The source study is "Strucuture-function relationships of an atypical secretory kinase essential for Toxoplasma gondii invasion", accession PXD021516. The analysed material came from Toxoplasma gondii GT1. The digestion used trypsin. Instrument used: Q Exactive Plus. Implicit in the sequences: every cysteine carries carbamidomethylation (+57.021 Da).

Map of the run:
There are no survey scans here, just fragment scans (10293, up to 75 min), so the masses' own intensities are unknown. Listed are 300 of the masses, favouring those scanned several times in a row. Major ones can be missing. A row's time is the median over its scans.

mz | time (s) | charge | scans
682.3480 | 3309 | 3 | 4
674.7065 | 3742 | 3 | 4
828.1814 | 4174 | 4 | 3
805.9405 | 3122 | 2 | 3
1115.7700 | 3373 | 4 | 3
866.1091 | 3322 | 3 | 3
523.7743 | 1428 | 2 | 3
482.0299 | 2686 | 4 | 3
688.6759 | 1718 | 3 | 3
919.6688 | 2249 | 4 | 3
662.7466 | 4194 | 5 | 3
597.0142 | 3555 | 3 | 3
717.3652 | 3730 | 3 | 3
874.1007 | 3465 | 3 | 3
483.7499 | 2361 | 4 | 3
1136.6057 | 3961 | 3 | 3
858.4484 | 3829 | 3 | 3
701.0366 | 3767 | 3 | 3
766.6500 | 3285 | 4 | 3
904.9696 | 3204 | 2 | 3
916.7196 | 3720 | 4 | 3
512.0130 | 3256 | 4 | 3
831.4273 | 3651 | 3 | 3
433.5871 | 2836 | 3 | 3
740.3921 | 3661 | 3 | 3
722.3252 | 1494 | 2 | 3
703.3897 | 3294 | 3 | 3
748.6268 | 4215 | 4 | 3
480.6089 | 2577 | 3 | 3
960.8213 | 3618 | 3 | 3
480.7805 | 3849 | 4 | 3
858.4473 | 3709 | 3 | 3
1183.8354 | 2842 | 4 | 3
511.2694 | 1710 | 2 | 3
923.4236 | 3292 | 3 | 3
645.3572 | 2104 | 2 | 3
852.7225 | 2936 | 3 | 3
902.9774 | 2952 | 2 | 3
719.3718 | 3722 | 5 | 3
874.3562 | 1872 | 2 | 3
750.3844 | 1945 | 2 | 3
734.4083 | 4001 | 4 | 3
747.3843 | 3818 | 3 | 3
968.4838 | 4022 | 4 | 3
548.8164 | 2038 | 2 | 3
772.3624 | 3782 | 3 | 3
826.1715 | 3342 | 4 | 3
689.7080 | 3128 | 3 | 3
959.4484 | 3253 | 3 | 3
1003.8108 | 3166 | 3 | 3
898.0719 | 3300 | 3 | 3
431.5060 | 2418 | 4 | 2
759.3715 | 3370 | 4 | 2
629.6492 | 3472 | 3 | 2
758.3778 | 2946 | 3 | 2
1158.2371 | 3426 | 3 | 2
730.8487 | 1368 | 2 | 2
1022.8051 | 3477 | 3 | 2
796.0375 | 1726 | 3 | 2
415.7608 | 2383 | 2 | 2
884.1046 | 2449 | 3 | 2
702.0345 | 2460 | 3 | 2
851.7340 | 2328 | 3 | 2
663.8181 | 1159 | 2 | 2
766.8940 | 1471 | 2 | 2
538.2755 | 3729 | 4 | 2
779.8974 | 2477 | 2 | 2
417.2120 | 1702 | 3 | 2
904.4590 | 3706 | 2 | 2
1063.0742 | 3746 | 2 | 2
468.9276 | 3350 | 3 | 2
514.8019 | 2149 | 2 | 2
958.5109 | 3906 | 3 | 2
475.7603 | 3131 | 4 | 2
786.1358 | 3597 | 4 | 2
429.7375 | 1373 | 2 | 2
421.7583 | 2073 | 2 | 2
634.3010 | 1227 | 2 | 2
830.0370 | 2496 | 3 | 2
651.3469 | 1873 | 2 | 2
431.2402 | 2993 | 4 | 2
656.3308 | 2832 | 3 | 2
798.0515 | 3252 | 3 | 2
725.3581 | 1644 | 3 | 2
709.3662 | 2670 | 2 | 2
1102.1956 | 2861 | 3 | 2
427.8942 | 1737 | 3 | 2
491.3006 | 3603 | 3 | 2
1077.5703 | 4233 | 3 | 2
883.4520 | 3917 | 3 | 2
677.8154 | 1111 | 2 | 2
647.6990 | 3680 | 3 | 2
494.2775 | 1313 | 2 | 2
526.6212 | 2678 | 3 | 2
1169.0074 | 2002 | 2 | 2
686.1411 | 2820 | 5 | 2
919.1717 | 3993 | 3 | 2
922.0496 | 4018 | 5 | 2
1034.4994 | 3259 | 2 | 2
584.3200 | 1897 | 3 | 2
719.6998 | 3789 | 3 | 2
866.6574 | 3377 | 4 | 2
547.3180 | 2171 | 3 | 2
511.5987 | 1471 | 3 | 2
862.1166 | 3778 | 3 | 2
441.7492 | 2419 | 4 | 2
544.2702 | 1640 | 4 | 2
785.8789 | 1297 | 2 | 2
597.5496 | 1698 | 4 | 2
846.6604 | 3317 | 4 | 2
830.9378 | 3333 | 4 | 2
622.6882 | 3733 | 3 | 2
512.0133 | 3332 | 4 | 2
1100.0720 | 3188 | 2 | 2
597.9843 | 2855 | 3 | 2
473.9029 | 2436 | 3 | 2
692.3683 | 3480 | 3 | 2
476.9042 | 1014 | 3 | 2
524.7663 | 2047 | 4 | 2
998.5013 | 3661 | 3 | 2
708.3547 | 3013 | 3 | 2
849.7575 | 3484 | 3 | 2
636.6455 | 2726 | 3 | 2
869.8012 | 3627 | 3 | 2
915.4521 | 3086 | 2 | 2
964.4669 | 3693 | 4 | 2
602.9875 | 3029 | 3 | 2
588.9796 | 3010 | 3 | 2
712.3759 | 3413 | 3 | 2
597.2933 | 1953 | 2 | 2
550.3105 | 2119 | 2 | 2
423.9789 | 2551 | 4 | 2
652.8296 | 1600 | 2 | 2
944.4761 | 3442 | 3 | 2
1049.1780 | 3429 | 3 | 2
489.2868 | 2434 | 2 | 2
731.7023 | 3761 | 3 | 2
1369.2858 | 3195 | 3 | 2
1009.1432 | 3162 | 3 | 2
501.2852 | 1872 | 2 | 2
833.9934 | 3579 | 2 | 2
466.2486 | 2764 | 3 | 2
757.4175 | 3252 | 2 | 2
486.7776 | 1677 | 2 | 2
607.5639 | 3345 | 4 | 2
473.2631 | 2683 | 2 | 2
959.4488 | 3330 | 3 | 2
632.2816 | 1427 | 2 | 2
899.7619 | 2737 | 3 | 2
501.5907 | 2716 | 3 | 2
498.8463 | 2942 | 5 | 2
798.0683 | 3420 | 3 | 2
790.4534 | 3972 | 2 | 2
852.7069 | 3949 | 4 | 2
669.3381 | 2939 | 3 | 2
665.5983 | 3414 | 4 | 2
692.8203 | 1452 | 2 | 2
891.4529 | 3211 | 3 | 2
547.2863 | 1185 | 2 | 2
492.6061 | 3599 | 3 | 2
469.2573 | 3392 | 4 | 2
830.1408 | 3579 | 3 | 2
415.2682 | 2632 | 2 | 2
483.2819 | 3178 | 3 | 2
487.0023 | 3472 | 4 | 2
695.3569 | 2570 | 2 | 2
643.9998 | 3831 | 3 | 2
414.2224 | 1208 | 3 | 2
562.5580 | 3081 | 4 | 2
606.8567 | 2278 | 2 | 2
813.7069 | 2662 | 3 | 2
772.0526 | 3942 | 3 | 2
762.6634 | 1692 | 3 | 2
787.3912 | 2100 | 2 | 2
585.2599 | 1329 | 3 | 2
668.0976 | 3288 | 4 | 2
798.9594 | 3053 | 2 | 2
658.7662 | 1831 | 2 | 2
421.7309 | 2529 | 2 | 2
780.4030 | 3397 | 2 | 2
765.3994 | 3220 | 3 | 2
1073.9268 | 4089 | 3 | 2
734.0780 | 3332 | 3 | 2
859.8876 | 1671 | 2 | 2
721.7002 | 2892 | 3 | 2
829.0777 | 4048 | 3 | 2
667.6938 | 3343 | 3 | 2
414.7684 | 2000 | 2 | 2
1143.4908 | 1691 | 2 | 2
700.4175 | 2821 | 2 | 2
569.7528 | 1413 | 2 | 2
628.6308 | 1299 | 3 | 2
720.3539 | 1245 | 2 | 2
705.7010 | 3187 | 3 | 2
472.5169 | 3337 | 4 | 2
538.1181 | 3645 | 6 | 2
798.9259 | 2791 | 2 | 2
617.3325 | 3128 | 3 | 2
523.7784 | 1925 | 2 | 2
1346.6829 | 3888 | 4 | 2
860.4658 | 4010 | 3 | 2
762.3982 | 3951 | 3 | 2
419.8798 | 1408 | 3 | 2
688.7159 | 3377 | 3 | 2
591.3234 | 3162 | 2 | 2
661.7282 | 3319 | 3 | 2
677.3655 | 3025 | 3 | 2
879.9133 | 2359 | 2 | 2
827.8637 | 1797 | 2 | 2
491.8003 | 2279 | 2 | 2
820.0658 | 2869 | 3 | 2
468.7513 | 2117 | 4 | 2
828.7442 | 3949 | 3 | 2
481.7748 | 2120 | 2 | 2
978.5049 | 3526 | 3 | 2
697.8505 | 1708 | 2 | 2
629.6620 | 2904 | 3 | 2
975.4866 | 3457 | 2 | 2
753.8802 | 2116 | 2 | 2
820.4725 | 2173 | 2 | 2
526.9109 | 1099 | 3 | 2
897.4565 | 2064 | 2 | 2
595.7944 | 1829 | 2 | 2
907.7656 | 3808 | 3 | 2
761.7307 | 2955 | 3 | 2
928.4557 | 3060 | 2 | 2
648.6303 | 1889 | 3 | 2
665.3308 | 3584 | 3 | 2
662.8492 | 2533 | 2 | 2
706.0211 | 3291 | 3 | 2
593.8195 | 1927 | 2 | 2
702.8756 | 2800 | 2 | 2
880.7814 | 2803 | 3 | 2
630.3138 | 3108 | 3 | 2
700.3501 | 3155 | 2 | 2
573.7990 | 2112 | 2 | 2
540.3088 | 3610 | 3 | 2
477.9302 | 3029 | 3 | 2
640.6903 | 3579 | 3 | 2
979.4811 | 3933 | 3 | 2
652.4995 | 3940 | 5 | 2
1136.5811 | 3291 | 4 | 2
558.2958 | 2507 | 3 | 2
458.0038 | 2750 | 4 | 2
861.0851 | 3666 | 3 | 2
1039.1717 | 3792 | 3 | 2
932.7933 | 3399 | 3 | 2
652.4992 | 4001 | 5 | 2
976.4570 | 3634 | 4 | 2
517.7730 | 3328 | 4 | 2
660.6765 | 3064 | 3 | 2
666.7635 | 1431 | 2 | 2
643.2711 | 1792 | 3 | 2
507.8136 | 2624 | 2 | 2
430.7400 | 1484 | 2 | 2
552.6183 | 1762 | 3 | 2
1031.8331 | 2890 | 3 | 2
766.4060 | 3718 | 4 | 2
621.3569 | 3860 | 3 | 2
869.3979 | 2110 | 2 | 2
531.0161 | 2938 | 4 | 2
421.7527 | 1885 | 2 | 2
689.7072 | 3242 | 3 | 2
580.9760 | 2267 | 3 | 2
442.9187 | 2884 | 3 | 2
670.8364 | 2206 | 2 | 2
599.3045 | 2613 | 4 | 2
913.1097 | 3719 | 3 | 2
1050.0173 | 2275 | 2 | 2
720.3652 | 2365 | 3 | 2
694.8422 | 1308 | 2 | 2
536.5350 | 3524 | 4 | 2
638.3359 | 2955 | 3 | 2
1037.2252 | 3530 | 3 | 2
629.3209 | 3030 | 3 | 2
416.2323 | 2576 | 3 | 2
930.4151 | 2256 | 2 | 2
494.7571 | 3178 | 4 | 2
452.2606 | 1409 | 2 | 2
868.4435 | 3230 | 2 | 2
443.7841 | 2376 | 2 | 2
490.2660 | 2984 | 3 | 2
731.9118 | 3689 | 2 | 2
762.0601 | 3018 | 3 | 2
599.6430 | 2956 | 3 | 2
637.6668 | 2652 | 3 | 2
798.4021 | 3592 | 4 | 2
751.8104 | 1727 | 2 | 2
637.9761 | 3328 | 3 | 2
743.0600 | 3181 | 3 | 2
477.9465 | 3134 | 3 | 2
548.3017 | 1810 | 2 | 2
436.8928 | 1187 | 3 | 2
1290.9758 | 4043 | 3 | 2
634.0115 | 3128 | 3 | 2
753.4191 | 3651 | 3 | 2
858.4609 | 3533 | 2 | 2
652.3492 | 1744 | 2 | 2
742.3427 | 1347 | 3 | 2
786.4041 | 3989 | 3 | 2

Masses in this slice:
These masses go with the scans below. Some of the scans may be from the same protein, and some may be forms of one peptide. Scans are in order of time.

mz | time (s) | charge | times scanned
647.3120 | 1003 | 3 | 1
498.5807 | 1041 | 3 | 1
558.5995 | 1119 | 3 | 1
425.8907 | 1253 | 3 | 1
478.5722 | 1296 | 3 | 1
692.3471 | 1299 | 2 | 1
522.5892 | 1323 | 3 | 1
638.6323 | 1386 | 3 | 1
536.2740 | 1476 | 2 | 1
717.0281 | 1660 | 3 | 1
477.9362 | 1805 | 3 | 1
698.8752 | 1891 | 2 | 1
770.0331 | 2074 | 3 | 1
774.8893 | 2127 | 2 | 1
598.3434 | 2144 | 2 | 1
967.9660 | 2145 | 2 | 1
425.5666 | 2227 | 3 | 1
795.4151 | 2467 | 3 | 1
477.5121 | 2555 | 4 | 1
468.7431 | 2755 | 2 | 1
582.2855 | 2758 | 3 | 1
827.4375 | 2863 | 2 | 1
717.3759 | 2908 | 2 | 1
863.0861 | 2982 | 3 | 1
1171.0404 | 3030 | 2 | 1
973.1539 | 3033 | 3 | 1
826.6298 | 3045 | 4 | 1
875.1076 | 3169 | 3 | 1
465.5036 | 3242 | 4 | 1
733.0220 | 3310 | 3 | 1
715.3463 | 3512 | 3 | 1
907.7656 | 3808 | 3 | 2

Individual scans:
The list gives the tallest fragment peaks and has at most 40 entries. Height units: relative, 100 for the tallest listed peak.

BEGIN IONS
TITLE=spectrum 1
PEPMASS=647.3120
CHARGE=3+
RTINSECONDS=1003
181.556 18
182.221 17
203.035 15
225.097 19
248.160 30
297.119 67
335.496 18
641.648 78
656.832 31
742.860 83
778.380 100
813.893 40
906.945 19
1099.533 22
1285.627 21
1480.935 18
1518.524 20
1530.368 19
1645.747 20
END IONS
Explained peaks: 248.160 (y2 +TK), 1099.533 (y11), 656.832 (y13(2+) +GR), 742.860 (y15(2+) +GD), 778.380 (y16(2+) +A), 813.893 (y17(2+) +A), 225.097 (b2-18), 297.119 (b3-17), 641.648 (precursor-17(3+))
Candidate: QNAAAGDGRPGPQDAQGTTK (confidence 90%)

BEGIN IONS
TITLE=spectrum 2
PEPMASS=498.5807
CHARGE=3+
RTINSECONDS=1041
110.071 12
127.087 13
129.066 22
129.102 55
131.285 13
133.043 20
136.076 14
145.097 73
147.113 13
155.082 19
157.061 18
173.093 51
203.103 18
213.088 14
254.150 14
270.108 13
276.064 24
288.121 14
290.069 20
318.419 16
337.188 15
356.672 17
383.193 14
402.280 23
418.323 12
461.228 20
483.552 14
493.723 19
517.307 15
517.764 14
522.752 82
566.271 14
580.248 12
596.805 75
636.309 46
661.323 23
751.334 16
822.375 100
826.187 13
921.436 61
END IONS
Explained peaks: 147.113 (y1 +K), 636.309 (y5), 751.334 (y6 +D), 822.375 (y7 +A), 921.436 (y8 +V), 461.228 (y8(2+)), 517.764 (y9(2+) +I), 596.805 (y11(2+) +GT), 661.323 (y12(2+) +E), 173.093 (b2 +AT), 129.102 (y1-18), 155.082 (b2-18), 145.097 (a2), 270.108 (int TEG-18), 288.121 (int TEG), 133.043 (imm. C(cam))
Candidate: ATEGTIVADKNCSK (confidence 99%)

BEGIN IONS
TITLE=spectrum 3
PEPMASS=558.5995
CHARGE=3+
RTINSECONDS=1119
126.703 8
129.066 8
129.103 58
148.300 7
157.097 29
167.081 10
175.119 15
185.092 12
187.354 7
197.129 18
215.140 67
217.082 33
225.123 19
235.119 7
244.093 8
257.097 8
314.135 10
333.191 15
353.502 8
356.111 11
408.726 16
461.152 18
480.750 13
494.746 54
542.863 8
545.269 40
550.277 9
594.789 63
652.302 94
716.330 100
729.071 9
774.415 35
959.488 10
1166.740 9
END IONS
Explained peaks: 175.119 (y1 +R), 408.726 (y7(2+)), 494.746 (y9(2+) +GD), 594.789 (y11(2+) +AE), 652.302 (y12(2+) +D), 716.330 (y14(2+) +GA), 225.123 (b2-18), 215.140 (a2), 129.066 (int GA), 244.093 (int GAD)
Candidate: ELGADAEGDRTQQGAR (confidence 90%)

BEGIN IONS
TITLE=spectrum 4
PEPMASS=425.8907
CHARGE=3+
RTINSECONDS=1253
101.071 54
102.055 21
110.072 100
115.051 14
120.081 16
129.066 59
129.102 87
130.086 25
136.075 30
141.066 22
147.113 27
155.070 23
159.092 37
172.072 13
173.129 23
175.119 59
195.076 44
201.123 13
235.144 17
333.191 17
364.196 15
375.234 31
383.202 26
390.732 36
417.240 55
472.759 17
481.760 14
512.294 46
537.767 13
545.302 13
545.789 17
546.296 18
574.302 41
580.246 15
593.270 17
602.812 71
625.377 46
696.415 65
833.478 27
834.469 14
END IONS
Explained peaks: 175.119 (y1 +R), 375.234 (y3 +TV), 512.294 (y4 +H), 625.377 (y5 +L), 696.415 (y6 +A), 833.478 (y7 +H), 417.240 (y7(2+)), 481.760 (y8(2+) +E), 545.789 (y10(2+) +GA), 364.196 (y10(3+)), 574.302 (y11(2+) +G), 383.202 (y11(3+)), 602.812 (y12(2+) +G), 129.066 (b2 +AG), 580.246 (b7), 472.759 (y8-18(2+)), 101.071 (a2), 115.051 (int GG), 172.072 (int GGG), 173.129 (int TV-28), 201.123 (int TV), 102.055 (imm. E), 110.072 (imm. H)
Candidate: AGGGAEHALHTVR (confidence 99%)

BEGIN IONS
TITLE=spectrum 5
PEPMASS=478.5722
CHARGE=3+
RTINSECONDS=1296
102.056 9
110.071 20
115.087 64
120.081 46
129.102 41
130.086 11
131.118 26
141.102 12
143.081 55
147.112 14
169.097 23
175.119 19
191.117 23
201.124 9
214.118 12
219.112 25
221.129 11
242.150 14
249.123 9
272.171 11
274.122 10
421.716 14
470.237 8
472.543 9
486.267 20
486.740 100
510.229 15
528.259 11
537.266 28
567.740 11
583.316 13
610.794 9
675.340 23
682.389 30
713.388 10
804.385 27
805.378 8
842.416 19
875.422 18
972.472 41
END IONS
Explained peaks: 147.112 (y1 +K), 675.340 (y6), 804.385 (y7 +E), 875.422 (y8 +A), 972.472 (y9 +P), 486.740 (y9(2+)), 537.266 (y10(2+) +T), 610.794 (y11(2+) +F), 143.081 (b2 +AA), 214.118 (b3 +A), 129.102 (y1-18), 130.086 (y1-17), 528.259 (y10-18(2+)), 115.087 (a2), 141.102 (int PA-28), 169.097 (int PA), 191.117 (int AF-28), 219.112 (int AF), 221.129 (int FT-28), 249.123 (int FT), 102.056 (imm. E), 120.081 (imm. F)
Candidate: AAAFTPAEGGEREK (confidence 99%)

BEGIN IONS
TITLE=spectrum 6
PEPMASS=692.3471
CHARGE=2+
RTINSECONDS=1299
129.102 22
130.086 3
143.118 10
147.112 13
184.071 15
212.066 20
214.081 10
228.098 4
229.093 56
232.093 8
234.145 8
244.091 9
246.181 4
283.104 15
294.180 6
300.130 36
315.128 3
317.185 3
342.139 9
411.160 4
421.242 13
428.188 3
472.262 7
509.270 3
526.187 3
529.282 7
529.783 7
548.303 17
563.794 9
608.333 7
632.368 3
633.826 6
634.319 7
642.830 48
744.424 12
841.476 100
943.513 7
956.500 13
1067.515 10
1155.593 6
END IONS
Explained peaks: 147.112 (y1 +K), 234.145 (y2 +S), 548.303 (y6), 744.424 (y8 +PV), 841.476 (y9 +P), 421.242 (y9(2+)), 956.500 (y10 +D), 1155.593 (y12 +AQ), 229.093 (b2 +NN), 300.130 (b3 +A), 428.188 (b4 +Q), 129.102 (y1-18), 130.086 (y1-17), 212.066 (b2-17), 283.104 (b3-17), 411.160 (b4-17), 526.187 (b5-17), 244.091 (int QD), 294.180 (int PPV), 315.128 (int AQD), 509.270 (int PPVSGA)
Candidate: NNAQDPPVSGAVSK (confidence 99%)

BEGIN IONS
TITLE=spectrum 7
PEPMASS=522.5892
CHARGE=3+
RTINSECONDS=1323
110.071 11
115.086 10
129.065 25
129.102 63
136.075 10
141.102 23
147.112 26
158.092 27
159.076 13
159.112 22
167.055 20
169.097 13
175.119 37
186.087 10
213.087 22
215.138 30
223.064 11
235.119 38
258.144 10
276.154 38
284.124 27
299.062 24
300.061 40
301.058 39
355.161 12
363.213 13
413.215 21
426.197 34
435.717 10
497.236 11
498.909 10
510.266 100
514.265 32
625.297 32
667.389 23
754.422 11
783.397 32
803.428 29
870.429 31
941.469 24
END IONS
Explained peaks: 276.154 (y2 +KE), 413.215 (y3 +H), 510.266 (y4 +P), 783.397 (y7 +SSV), 870.429 (y8 +S), 435.717 (y8(2+)), 941.469 (y9 +A), 498.909 (y15(3+)), 169.097 (b2 +AP), 284.124 (b3 +D), 355.161 (b4 +A), 426.197 (b5 +A), 497.236 (b6 +A), 625.297 (b7 +Q), 258.144 (y2-18), 141.102 (a2), 159.076 (int AS), 213.087 (int PD), 235.119 (int PH), 363.213 (int PHK), 110.071 (imm. H)
Candidate: APDAAAQASSSVPHKE (confidence 99%)

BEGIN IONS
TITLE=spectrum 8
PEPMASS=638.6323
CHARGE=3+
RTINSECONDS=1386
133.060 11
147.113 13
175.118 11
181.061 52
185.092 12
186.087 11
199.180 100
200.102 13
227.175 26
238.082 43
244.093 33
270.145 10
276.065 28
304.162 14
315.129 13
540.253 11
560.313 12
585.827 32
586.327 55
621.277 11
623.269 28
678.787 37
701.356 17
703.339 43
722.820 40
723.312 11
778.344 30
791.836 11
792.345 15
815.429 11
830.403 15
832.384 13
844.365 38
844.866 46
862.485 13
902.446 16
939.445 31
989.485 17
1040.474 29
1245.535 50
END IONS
Explained peaks: 147.113 (y1 +K), 586.327 (y5), 701.356 (y6 +D), 830.403 (y7 +E), 1245.535 (y11), 623.269 (y11(2+)), 722.820 (y13(2+) +AQ), 844.365 (y15(2+) +DQ), 227.175 (b2 +LL), 678.787 (y12-17(2+)), 199.180 (a2), 186.087 (int QG), 200.102 (int QA), 244.093 (int DQ), 315.129 (int DQA), 844.866 (y15(2+) M+1)
Candidate: LLDQAQGNDEEDEGRPK (confidence 90%)

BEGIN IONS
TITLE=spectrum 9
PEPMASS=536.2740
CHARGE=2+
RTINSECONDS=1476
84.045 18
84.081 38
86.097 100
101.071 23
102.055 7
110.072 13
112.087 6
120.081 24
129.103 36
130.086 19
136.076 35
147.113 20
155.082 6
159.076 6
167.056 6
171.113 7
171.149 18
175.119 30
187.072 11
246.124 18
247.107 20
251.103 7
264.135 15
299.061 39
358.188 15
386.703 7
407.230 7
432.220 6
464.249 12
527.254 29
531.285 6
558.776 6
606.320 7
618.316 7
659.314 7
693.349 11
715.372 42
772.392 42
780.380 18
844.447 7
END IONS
Explained peaks: 175.119 (y1 +R), 432.220 (y3 +EQ), 531.285 (y4 +V), 618.316 (y5 +S), 715.372 (y6 +P), 358.188 (y6(2+)), 772.392 (y7 +G), 386.703 (y7(2+)), 187.072 (b2 +AD), 159.076 (a2), 84.045 (imm. E-18), 86.097 (imm. L/I), 101.071 (imm. Q), 102.055 (imm. E), 112.087 (imm. R-17)
Candidate: ADLGPSVEQR (confidence 99%)

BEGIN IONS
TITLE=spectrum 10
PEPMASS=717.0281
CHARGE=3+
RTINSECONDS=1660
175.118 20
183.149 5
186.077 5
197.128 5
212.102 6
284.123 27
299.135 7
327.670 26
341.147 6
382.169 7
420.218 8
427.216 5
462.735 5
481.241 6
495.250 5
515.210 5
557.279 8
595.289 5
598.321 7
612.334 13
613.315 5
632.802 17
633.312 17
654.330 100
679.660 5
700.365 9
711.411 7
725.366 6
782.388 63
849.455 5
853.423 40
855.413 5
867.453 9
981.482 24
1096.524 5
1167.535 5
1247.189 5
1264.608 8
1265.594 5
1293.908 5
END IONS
Explained peaks: 175.118 (y1 +R), 420.218 (y4 +SGT), 557.279 (y5 +H), 654.330 (y6 +P), 327.670 (y6(2+)), 725.366 (y7 +A), 782.388 (y8 +G), 853.423 (y9 +A), 427.216 (y9(2+)), 462.735 (y10(2+) +A), 981.482 (y11 +G), 1167.535 (y13 +AD), 1264.608 (y14 +P), 632.802 (y14(2+)), 612.334 (b6), 495.250 (b5-18), 867.453 (b9-18), 183.149 (a2), 212.102 (int PN), 284.123 (int PAD), 299.135 (int PNS), 341.147 (int PADG), 598.321 (int PNSTVV)
Candidate: LPNSTVVSSPADGAAGAPHSGTR (confidence 99%)

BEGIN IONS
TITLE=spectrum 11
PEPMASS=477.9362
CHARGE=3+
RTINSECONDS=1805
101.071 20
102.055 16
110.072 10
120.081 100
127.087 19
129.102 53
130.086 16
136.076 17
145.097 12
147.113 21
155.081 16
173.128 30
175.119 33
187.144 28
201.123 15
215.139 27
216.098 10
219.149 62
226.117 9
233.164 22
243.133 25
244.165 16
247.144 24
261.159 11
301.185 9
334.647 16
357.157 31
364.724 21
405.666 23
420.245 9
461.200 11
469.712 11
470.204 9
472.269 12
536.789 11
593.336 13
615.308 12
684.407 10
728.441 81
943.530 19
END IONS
Explained peaks: 175.119 (y1 +R), 728.441 (y6), 364.724 (y6(2+)), 943.530 (y8 +SQ), 472.269 (y8(2+)), 536.789 (y9(2+) +E), 593.336 (y10(2+) +L), 247.144 (b2 +VF), 219.149 (a2), 173.128 (int SL-28), 201.123 (int SL), 215.139 (int LE-28), 216.098 (int SQ), 226.117 (int QP), 233.164 (int FL-28), 243.133 (int LE), 261.159 (int FL), 101.071 (imm. Q), 102.055 (imm. E), 120.081 (imm. F)
Candidate: VFLESQPQSLKR (confidence 90%)

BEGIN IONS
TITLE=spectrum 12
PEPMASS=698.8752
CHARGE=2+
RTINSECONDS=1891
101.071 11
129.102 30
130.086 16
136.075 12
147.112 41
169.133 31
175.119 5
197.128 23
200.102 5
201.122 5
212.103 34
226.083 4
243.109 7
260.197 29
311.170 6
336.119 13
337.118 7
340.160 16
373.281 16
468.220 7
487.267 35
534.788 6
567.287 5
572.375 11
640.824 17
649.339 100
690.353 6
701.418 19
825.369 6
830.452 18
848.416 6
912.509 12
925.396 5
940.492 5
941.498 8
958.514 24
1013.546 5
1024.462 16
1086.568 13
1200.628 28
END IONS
Explained peaks: 147.112 (y1 +K), 260.197 (y2 +L), 373.281 (y3 +L), 572.375 (y5 +AQ), 701.418 (y6 +E), 830.452 (y7 +E), 958.514 (y8 +Q), 1086.568 (y9 +Q), 1200.628 (y10 +N), 649.339 (y11(2+) +P), 197.128 (b2 +VP), 311.170 (b3 +N), 567.287 (b5 +QQ), 825.369 (b7 +EE), 1024.462 (b9 +AQ), 129.102 (y1-18), 130.086 (y1-17), 940.492 (y8-18), 941.498 (y8-17), 534.788 (y9-18(2+)), 640.824 (y11-17(2+)), 169.133 (a2), 690.353 (precursor-17(2+)), 200.102 (int AQ), 212.103 (int PN), 243.109 (int NQ), 340.160 (int PNQ), 468.220 (int PNQQ), 101.071 (imm. Q)
Candidate: VPNQQEEAQLLK (confidence 99%)

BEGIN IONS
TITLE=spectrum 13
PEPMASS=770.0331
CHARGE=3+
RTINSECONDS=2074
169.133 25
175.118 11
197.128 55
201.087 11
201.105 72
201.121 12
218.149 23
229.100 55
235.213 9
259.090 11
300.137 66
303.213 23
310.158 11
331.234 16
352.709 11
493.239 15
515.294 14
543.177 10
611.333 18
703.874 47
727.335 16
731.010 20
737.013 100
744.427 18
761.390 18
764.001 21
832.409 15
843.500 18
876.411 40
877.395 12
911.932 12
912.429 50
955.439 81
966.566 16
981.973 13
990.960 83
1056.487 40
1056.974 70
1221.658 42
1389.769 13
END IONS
Explained peaks: 218.149 (y2 +AK), 331.234 (y3 +L), 744.427 (y7), 843.500 (y8 +V), 1221.658 (y12), 611.333 (y12(2+)), 703.874 (y14(2+) +GQ), 761.390 (y15(2+) +D), 876.411 (y17(2+) +DD), 911.932 (y18(2+) +A), 955.439 (y19(2+) +S), 990.960 (y20(2+) +A), 1056.487 (y21(2+) +M), 737.013 (y22(3+) +P), 197.128 (b2 +VP), 201.121 (y2-17), 981.973 (y20-18(2+)), 310.158 (b3-18), 169.133 (a2), 201.087 (int AE), 201.105 (int PM-28), 229.100 (int PM), 300.137 (int PMA)
Candidate: VPMASADDDGQGPSHVVNAELAK (confidence 99%)

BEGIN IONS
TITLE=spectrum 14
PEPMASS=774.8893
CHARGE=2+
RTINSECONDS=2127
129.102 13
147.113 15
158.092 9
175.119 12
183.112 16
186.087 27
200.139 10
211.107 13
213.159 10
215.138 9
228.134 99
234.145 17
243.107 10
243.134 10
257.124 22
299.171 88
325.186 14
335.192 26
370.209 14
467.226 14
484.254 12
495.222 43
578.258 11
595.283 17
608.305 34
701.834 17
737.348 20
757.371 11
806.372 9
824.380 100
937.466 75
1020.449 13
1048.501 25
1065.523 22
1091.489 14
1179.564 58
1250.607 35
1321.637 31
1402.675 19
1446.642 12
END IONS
Explained peaks: 147.113 (y1 +K), 234.145 (y2 +S), 335.192 (y3 +T), 495.222 (y4 +C), 608.305 (y5 +L), 737.348 (y6 +E), 824.380 (y7 +S), 937.466 (y8 +L), 1065.523 (y9 +Q), 1179.564 (y10 +N), 1250.607 (y11 +A), 1321.637 (y12 +A), 228.134 (b2 +IN), 299.171 (b3 +A), 370.209 (b4 +A), 484.254 (b5 +N), 129.102 (y1-18), 806.372 (y7-18), 1048.501 (y9-17), 211.107 (b2-17), 467.226 (b5-17), 595.283 (b6-17), 200.139 (a2), 158.092 (int NA-28), 186.087 (int NA), 215.138 (int EL-28), 243.107 (int NQ), 243.134 (int EL), 257.124 (int NAA)
Candidate: INAANQLSELCTSK (confidence 99%)

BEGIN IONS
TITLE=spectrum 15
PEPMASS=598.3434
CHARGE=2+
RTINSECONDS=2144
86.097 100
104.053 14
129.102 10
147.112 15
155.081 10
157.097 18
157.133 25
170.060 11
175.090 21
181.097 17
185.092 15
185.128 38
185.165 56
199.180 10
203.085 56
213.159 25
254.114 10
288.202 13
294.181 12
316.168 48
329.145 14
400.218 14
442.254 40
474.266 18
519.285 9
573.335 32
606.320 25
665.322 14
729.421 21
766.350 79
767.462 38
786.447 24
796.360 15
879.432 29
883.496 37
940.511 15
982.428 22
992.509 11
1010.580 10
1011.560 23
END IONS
Explained peaks: 288.202 (y2 +IR), 474.266 (y4 +GE), 573.335 (y5 +V), 729.421 (y7 +GV), 786.447 (y8 +G), 883.496 (y9 +P), 442.254 (y9(2+)), 940.511 (y10 +G), 1011.560 (y11 +A), 185.128 (b2 +LA), 400.218 (y3-17), 157.133 (a2), 86.097 (imm. L/I)
Candidate: LAAGPGGVVGEIR (confidence 99%)
Looks chimeric with: MALICSAVSSR (2+, m/z 597.80): 203.085 (b2), 316.168 (b3), 519.285 (y5), 606.320 (y6), 766.350 (y7), 879.432 (y8)

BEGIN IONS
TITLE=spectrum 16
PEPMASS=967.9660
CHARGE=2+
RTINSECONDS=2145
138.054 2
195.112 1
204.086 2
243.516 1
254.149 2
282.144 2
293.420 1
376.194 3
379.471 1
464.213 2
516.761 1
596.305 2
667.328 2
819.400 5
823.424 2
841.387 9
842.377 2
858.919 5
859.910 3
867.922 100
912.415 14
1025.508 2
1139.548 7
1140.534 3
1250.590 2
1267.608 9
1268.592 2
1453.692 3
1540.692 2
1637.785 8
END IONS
Explained peaks: 376.194 (y4), 667.328 (y6 +YQ), 841.387 (y8 +SS), 912.415 (y9 +A), 1025.508 (y10 +L), 1139.548 (y11 +N), 1267.608 (y12 +Q), 1453.692 (y14 +SV), 1637.785 (y16 +PS), 819.400 (y16(2+)), 867.922 (y17(2+) +P), 1268.592 (b13), 858.919 (y17-18(2+)), 464.213 (b5-18), 1250.590 (b13-18), 195.112 (int PP), 282.144 (int PPS), 596.305 (int PPSSVQ)
Candidate: EAPPSSVQNLASSYQSGGR (confidence 99%)

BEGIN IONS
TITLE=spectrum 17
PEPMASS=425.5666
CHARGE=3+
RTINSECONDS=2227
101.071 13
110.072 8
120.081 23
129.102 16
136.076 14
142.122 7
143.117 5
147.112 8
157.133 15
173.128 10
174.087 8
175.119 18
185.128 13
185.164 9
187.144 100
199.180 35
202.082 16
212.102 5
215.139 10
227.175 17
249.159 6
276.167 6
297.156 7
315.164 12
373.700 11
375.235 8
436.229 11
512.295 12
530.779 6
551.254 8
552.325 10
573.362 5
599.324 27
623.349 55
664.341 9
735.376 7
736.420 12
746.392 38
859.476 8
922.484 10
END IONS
Explained peaks: 175.119 (y1 +R), 276.167 (y2 +T), 375.235 (y3 +V), 512.295 (y4 +H), 599.324 (y5 +S), 746.392 (y6 +F), 373.700 (y6(2+)), 859.476 (y7 +L), 530.779 (y9(2+) +NS), 215.139 (b2 +TI), 187.144 (a2), 174.087 (int NS-28), 202.082 (int NS), 297.156 (int INS-18), 315.164 (int INS), 110.072 (imm. H), 120.081 (imm. F)
Candidate: TINSLFSHVTR (confidence 99%)

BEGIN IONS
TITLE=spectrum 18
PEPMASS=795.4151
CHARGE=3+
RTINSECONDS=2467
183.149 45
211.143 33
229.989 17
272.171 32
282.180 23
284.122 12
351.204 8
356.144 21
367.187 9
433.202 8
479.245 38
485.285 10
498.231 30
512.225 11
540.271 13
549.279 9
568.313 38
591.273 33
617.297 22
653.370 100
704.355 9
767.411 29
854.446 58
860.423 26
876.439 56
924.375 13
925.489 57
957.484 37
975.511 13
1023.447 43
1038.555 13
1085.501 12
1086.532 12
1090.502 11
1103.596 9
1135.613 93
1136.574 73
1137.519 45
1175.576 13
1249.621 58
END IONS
Explained peaks: 272.171 (y2 +PR), 485.285 (y4 +NV), 653.370 (y6 +PA), 767.411 (y7 +N), 854.446 (y8 +S), 925.489 (y9 +A), 1038.555 (y10 +L), 1135.613 (y11 +P), 568.313 (y11(2+)), 924.375 (b8), 1023.447 (b9 +V), 512.225 (b9(2+)), 1249.621 (b11 +LL), 183.149 (int LP-28), 211.143 (int LP), 282.180 (int PLA)
Candidate: SEQNEAHQVLLPLASNPANVPR (confidence 90%)

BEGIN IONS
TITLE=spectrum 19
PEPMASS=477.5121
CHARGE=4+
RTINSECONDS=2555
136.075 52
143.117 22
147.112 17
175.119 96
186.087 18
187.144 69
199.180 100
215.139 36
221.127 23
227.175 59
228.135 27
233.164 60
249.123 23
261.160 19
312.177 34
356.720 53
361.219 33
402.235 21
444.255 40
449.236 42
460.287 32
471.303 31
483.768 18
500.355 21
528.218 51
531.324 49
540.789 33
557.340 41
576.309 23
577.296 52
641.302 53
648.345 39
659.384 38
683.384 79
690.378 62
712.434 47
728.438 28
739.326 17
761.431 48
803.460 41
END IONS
Explained peaks: 175.119 (y1 +R), 312.177 (y2 +H), 449.236 (y3 +H), 577.296 (y4 +Q), 690.378 (y5 +L), 803.460 (y6 +L), 402.235 (y6(2+)), 483.768 (y7(2+) +Y), 540.789 (y8(2+) +N), 576.309 (y9(2+) +A), 227.175 (b2 +LL), 199.180 (a2), 136.075 (imm. Y)
Candidate: LLLNNSTANYLLQHHR (confidence 99%)

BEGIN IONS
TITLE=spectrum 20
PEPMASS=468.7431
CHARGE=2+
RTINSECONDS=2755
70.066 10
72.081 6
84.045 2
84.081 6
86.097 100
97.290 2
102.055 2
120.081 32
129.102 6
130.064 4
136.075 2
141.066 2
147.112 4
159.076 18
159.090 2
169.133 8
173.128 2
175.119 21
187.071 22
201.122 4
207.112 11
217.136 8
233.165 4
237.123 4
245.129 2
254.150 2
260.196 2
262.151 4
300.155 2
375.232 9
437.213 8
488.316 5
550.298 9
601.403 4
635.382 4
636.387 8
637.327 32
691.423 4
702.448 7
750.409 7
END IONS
Explained peaks: 175.119 (y1 +R), 437.213 (y3 +FD), 550.298 (y4 +L), 637.327 (y5 +S), 750.409 (y6 +L), 187.071 (b2 +DA), 300.155 (b3 +L), 159.076 (a2), 173.128 (int LS-28), 201.122 (int LS), 86.097 (imm. L/I), 120.081 (imm. F)
Candidate: DALSLFDR (confidence 99%)

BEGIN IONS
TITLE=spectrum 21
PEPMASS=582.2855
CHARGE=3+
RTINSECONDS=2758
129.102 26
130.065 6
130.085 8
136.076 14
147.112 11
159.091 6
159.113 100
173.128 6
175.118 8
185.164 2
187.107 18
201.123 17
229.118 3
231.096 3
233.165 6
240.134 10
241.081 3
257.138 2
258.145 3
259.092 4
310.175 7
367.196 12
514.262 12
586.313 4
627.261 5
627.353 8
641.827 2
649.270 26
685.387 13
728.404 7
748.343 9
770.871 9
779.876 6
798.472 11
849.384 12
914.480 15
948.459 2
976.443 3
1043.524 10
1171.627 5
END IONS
Explained peaks: 147.112 (y1 +K), 310.175 (y2 +Y), 367.196 (y3 +G), 514.262 (y4 +F), 627.353 (y5 +L), 728.404 (y6 +T), 914.480 (y7 +W), 1043.524 (y8 +E), 1171.627 (y9 +K), 586.313 (y9(2+)), 779.876 (y12(2+) +EEE), 187.107 (b2 +SV), 129.102 (y1-18), 130.085 (y1-17), 641.827 (y10-18(2+)), 770.871 (y12-18(2+)), 159.113 (a2), 201.123 (int VE-28), 229.118 (int VE), 231.096 (int EE-28), 240.134 (int EK-18), 241.081 (int EE-18), 258.145 (int EK), 259.092 (int EE), 136.076 (imm. Y), 159.091 (imm. W)
Candidate: SVEEEKEWTLFGYK (confidence 99%)
Looks chimeric with: KGDLASLIVTVGCEQR (3+, m/z 582.65): 175.118 (y1), 649.270 (y5), 685.387 (b7), 748.343 (y6), 798.472 (b8), 948.459 (y8)

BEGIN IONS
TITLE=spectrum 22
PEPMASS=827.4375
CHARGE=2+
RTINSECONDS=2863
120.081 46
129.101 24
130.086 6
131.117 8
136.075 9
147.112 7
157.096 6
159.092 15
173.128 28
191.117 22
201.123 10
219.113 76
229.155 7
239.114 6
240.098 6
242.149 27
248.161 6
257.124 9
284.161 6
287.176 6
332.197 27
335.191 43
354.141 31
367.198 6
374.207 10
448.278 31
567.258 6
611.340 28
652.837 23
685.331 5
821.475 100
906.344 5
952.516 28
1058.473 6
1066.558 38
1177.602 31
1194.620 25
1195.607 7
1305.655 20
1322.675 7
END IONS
Explained peaks: 147.112 (y1 +K), 248.161 (y2 +T), 335.191 (y3 +S), 448.278 (y4 +L), 611.340 (y5 +Y), 821.475 (y7 +PL), 952.516 (y8 +M), 1066.558 (y9 +N), 1194.620 (y10 +Q), 1322.675 (y11 +Q), 219.113 (b2 +FA), 332.197 (b3 +L), 129.101 (y1-18), 130.086 (y1-17), 1177.602 (y10-17), 1305.655 (y11-17), 652.837 (y11-18(2+)), 685.331 (b6-17), 191.117 (a2), 173.128 (int LS-28), 201.123 (int LS), 242.149 (int LQ), 257.124 (int QQ), 374.207 (int PLY), 120.081 (imm. F), 136.075 (imm. Y)
Candidate: FALQQNMPLYLSTK (confidence 99%)

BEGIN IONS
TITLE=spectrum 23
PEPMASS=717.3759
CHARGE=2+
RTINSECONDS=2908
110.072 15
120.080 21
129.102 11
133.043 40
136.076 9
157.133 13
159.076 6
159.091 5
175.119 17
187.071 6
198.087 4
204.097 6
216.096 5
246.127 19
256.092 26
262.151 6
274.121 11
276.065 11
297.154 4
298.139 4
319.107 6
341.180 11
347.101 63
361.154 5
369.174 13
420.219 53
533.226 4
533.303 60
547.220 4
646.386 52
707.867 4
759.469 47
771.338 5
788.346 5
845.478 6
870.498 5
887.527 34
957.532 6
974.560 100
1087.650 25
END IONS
Explained peaks: 175.119 (y1 +R), 262.151 (y2 +S), 420.219 (y4 +GT), 533.303 (y5 +L), 646.386 (y6 +I), 759.469 (y7 +L), 887.527 (y8 +Q), 974.560 (y9 +S), 1087.650 (y10 +L), 187.071 (b2 +AD), 347.101 (b3 +C), 547.220 (b5 +LS), 870.498 (y8-17), 957.532 (y9-17), 771.338 (b7-17), 159.076 (a2), 319.107 (a3), 198.087 (int SQ-18), 216.096 (int SQ), 246.127 (int CL-28), 274.121 (int CL), 276.065 (int DC), 361.154 (int CLS), 133.043 (imm. C(cam))
Candidate: ADCLSQLILGTSR (confidence 99%)

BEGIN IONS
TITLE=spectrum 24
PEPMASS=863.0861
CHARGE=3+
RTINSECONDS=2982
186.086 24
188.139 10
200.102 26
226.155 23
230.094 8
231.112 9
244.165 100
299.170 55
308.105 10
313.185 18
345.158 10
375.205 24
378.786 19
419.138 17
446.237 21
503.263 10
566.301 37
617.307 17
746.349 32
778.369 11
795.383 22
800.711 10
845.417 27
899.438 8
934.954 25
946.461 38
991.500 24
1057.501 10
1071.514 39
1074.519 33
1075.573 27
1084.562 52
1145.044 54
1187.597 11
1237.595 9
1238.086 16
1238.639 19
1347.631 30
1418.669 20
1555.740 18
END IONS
Explained peaks: 244.165 (y2 +PK), 375.205 (y3 +M), 503.263 (y5 +GA), 617.307 (y6 +N), 746.349 (y7 +E), 845.417 (y8 +V), 946.461 (y9 +T), 1074.519 (y10 +Q), 1187.597 (y11 +I), 1347.631 (y12 +C), 1418.669 (y13 +A), 1555.740 (y14 +H), 778.369 (y14(2+)), 899.438 (y16(2+) +LE), 934.954 (y17(2+) +A), 991.500 (y18(2+) +L), 1145.044 (y20(2+) +FC), 1237.595 (y22(2+) +GQ), 299.170 (b3 +LGQ), 446.237 (b4 +F), 1071.514 (b19(2+)), 226.155 (y2-18), 1057.501 (y10-17), 186.086 (int GQ), 308.105 (int FC), 345.158 (int CLA), 1238.086 (y22(2+) M+1)
Candidate: LGQFCLALEHACIQTVENGAMPK (confidence 99%)

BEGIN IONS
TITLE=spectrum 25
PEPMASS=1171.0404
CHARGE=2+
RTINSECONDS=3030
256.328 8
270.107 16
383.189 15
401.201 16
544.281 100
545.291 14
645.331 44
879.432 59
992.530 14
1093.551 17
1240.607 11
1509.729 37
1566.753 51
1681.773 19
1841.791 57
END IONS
Explained peaks: 544.281 (y6), 645.331 (y7 +T), 879.432 (y9 +SF), 992.530 (y10 +I), 1093.551 (y11 +T), 1509.729 (y15), 1566.753 (y16 +G), 1681.773 (y17 +D), 1841.791 (y18 +C), 401.201 (b4), 270.107 (b3-18), 383.189 (b4-18)
Candidate: AESLVCDGPGDFTISFTPAGGSR (confidence 90%)

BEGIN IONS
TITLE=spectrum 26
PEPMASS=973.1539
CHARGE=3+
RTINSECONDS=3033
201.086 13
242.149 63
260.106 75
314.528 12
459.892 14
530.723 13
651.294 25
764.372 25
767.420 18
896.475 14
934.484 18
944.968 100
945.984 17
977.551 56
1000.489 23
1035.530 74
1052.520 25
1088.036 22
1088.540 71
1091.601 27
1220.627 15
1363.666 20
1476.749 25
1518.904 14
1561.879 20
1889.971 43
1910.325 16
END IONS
Explained peaks: 767.420 (y6), 977.551 (y8 +PL), 1091.601 (y9 +N), 1220.627 (y10 +E), 944.968 (y16(2+)), 1052.520 (y18(2+) +SQ), 1088.036 (y19(2+) +A), 260.106 (b2 +MQ), 1000.489 (y17-17(2+)), 1363.666 (b25-17(2+)), 201.086 (int AE), 242.149 (int QL)
Candidate: MQLAEAVASQPDDLDLENPLHNEVLR (confidence 90%)

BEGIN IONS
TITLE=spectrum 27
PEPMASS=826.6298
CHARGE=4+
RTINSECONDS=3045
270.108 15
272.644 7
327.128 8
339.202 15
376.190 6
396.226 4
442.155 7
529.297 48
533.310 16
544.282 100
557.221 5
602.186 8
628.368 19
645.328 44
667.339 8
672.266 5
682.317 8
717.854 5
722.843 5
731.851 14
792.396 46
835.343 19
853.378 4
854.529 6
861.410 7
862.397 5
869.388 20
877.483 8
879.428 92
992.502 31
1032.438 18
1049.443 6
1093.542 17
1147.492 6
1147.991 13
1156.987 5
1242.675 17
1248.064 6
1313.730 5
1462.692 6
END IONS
Relative to scan 25, the neutral mass is about 962.42 Da heavier. The peaks in common include that scan's y6, y7, y9 and y11.
Explained peaks: 376.190 (y4), 544.282 (y6 +PA), 272.644 (y6(2+)), 645.328 (y7 +T), 792.396 (y8 +F), 879.428 (y9 +S), 992.502 (y10 +I), 1093.542 (y11 +T), 672.266 (b6), 835.343 (b7 +Y), 682.317 (b12(2+)), 1462.692 (b13 +V), 731.851 (b13(2+)), 869.388 (b15(2+) +CD), 1032.438 (b19(2+)), 861.410 (y9-18), 862.397 (y9-17), 722.843 (b13-18(2+)), 1147.492 (b21-18(2+)), 1147.991 (b21-17(2+)), 1248.064 (b23-17(2+)), 270.108 (int DGP), 327.128 (int DGPG)
Candidate: HAYGDQYKAESLVCDGPGDFTISFTPAGGSR (confidence 90%)
Looks chimeric with: APVAAGEAMLIVPDLGK (2+, m/z 826.46): 339.202 (b4), 529.297 (y5), 628.368 (y6), 667.339 (b8), 854.529 (y8), 1242.675 (y12)

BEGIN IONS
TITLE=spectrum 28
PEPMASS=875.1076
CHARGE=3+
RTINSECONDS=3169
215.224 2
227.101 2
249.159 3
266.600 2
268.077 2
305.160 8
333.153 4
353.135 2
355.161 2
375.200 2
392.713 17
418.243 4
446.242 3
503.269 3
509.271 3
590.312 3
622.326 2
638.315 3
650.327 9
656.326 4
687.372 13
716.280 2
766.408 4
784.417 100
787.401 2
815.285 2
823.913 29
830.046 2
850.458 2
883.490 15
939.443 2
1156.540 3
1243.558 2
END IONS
Explained peaks: 590.312 (y6), 687.372 (y7 +P), 784.417 (y8 +P), 392.713 (y8(2+)), 883.490 (y9 +V), 333.153 (b4), 446.242 (b5 +L), 503.269 (b6 +G), 650.327 (b7 +F), 1156.540 (b12), 766.408 (y8-18), 305.160 (a4), 418.243 (a5), 227.101 (int PE), 355.161 (int GPEA), 375.200 (int GGFL), 509.271 (int PPSAGV)
Candidate: AGGFLGFTAYNGPEASSLVPPSAGVEK (confidence 90%)

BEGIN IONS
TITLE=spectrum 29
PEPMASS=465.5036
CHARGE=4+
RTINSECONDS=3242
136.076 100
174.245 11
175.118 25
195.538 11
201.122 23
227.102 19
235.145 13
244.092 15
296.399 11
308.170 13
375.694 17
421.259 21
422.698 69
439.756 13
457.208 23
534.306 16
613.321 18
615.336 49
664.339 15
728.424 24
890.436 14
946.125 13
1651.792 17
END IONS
Explained peaks: 175.118 (y1 +R), 421.259 (y3 +FV), 615.336 (y5 +GH), 308.170 (y5(2+)), 728.424 (y6 +L), 534.306 (y9(2+) +PEI), 244.092 (b3 +GAD)
Candidate: GADLLHNAPEILGHFVR (confidence 90%)

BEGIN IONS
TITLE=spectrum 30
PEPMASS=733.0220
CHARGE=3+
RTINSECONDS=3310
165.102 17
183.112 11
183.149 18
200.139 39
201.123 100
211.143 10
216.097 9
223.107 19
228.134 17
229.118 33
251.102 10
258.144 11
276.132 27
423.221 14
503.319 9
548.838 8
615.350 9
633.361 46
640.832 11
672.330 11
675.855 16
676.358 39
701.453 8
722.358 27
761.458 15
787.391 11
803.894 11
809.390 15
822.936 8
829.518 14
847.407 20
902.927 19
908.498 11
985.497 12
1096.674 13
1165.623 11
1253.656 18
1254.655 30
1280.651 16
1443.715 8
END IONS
Explained peaks: 423.221 (y3 +FEK), 633.361 (y5 +PL), 761.458 (y6 +K), 1165.623 (y9 +EQF), 1280.651 (y10 +D), 640.832 (y10(2+)), 1443.715 (y11 +Y), 722.358 (y11(2+)), 803.894 (y12(2+) +Y), 847.407 (y13(2+) +S), 229.118 (b2 +DI), 258.144 (y2-18), 615.350 (y5-18), 902.927 (y14-17(2+)), 201.123 (a2), 183.149 (int PL-28), 211.143 (int PL), 216.097 (int QS), 223.107 (int SY-28), 251.102 (int SY), 276.132 (int FQ)
Candidate: DIFQSYYDEQFKPLFEK (confidence 99%)

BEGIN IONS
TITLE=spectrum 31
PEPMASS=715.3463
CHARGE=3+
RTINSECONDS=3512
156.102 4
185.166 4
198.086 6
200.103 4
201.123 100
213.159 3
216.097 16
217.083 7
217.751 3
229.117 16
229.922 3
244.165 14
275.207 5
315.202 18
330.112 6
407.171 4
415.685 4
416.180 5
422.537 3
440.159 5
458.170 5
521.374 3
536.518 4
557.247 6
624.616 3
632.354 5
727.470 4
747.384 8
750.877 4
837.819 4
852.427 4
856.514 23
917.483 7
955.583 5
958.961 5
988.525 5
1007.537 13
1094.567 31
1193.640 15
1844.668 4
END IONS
Explained peaks: 275.207 (y2 +KK), 632.354 (y5 +DEI), 747.384 (y6 +D), 1007.537 (y8 +FL), 1094.567 (y9 +S), 1193.640 (y10 +V), 750.877 (y12(2+) +CF), 229.117 (b2 +DI), 201.123 (a2), 200.103 (int AQ), 217.083 (int TD), 407.171 (int CFV)
Candidate: DITDAQCFVSFLDDEIKK (confidence 90%)

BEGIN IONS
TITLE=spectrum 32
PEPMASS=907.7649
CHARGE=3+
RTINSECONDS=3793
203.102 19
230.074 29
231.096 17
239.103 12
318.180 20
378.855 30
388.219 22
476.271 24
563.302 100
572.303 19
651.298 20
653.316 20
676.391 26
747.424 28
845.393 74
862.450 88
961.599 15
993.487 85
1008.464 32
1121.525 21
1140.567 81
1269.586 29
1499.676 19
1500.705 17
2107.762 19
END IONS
Explained peaks: 476.271 (y4), 563.302 (y5 +S), 676.391 (y6 +I), 747.424 (y7 +A), 862.450 (y8 +D), 993.487 (y9 +M), 1140.567 (y10 +F), 1269.586 (y11 +E), 1499.676 (y13 +TE), 572.303 (b6), 845.393 (b9 +ASD), 1008.464 (b10 +Y), 653.316 (b13-18(2+)), 203.102 (int TT), 231.096 (int TE)
Candidate: GADKVTASDYLTTEEFMDAISDTLK (confidence 99%)

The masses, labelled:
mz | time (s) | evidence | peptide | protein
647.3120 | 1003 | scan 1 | QNAAAGDGRPGPQDAQGTTK | Helicase associated domain (Ha2) protein (S7UJM8)
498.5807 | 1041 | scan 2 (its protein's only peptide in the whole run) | ATEGTIVADKNCSK | proteasome endopeptidase complex (S7W0V7) (rests on one peptide)
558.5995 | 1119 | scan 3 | ELGADAEGDRTQQGAR | t-SNARE coiled-coil homology domain-containing protein (S7UH53)
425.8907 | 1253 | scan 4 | AGGGAEHALHTVR | Lectin family protein (S7UYG3)
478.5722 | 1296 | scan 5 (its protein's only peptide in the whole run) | AAAFTPAEGGEREK | Deoxyuridine 5'-triphosphate nucleotidohydrolase (S7WJC8) (rests on one peptide)
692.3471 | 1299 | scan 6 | NNAQDPPVSGAVSK | Helicase associated domain (Ha2) protein (S7UJM8)
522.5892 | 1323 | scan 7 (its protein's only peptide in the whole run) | APDAAAQASSSVPHKE | Putative Gas41 (S7UQU8) (rests on one peptide)
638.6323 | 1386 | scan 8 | LLDQAQGNDEEDEGRPK | Myb family DNA-binding domain-containing protein (S7VYM2)
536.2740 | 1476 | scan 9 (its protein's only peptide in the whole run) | ADLGPSVEQR | CBS domain-containing protein (S7W6E3) (rests on one peptide)
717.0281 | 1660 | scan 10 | LPNSTVVSSPADGAAGAPHSGTR | Helicase associated domain (Ha2) protein (S7UJM8)
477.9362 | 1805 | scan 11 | VFLESQPQSLKR | Importin-beta N-terminal domain-containing protein (A0A125YMQ8)
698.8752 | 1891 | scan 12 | VPNQQEEAQLLK | Importin-beta N-terminal domain-containing protein (A0A125YMQ8)
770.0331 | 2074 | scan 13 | VPMASADDDGQGPSHVVNAELAK | Importin-beta N-terminal domain-containing protein (A0A125YMQ8)
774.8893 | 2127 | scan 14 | INAANQLSELCTSK | Importin-beta N-terminal domain-containing protein (A0A125YMQ8)
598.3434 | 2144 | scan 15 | LAAGPGGVVGEIR | Lectin family protein (S7UYG3)
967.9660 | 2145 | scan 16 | EAPPSSVQNLASSYQSGGR | Lectin family protein (S7UYG3)
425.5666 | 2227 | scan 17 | TINSLFSHVTR | Lectin family protein (S7UYG3)
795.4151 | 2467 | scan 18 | SEQNEAHQVLLPLASNPANVPR | Importin-beta N-terminal domain-containing protein (A0A125YMQ8)
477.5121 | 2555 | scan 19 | LLLNNSTANYLLQHHR | Importin-beta N-terminal domain-containing protein (A0A125YMQ8)
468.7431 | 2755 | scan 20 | DALSLFDR | Helicase associated domain (Ha2) protein (S7UJM8)
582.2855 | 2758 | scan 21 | SVEEEKEWTLFGYK | Lectin family protein (S7UYG3)
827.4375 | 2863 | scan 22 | FALQQNMPLYLSTK | isocitrate dehydrogenase (NADP(+)) (S7W894)
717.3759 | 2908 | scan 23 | ADCLSQLILGTSR | Importin-beta N-terminal domain-containing protein (A0A125YMQ8)
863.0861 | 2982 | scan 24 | LGQFCLALEHACIQTVENGAMPK | isocitrate dehydrogenase (NADP(+)) (S7W894)
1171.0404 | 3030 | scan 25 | AESLVCDGPGDFTISFTPAGGSR | isocitrate dehydrogenase (NADP(+)) (S7W894)
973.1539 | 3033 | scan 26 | MQLAEAVASQPDDLDLENPLHNEVLR | Importin-beta N-terminal domain-containing protein (A0A125YMQ8)
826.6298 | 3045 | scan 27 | HAYGDQYKAESLVCDGPGDFTISFTPAGGSR | isocitrate dehydrogenase (NADP(+)) (S7W894)
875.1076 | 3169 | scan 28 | AGGFLGFTAYNGPEASSLVPPSAGVEK | Lectin family protein (S7UYG3)
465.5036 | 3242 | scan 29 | GADLLHNAPEILGHFVR | Importin-beta N-terminal domain-containing protein (A0A125YMQ8)
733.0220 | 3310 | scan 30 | DIFQSYYDEQFKPLFEK | isocitrate dehydrogenase (NADP(+)) (S7W894)
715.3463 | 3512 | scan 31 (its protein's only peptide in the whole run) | DITDAQCFVSFLDDEIKK | IMC sub-compartment protein ISP3 (A0A125YUT4) (rests on one peptide)
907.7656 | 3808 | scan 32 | GADKVTASDYLTTEEFMDAISDTLK | isocitrate dehydrogenase (NADP(+)) (S7W894)

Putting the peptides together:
- Scans 1, 6, 10 and 20: 4 peptides of Helicase associated domain (Ha2) protein (TGGT1_318440, S7UJM8). These scans cover residues 568-575, 858-877 and 1310-1346 of its 2234 residues.
- Scans 4, 15, 16, 17, 21 and 28: 6 peptides of Lectin family protein (TGGT1_258950, S7UYG3). These scans cover residues 88-106, 280-293, 355-367, 387-413, 497-507 and 538-550 of its 646 residues.
- Scans 11, 12, 13, 14, 18, 19, 23, 26 and 29: 9 peptides of Importin-beta N-terminal domain-containing protein (TGGT1_222380, A0A125YMQ8). These scans cover residues 25-46, 98-114, 206-217, 352-364, 388-401, 469-494, 560-582, 699-714 and 1043-1054 of its 1147 residues.
- Scans 22, 24, 25, 27, 30 and 32: 6 peptides of isocitrate dehydrogenase (NADP(+)) (TGGT1_313140, S7W894). These scans cover residues 305-335, 369-382, 395-411, 522-544 and 552-576 of its 621 residues.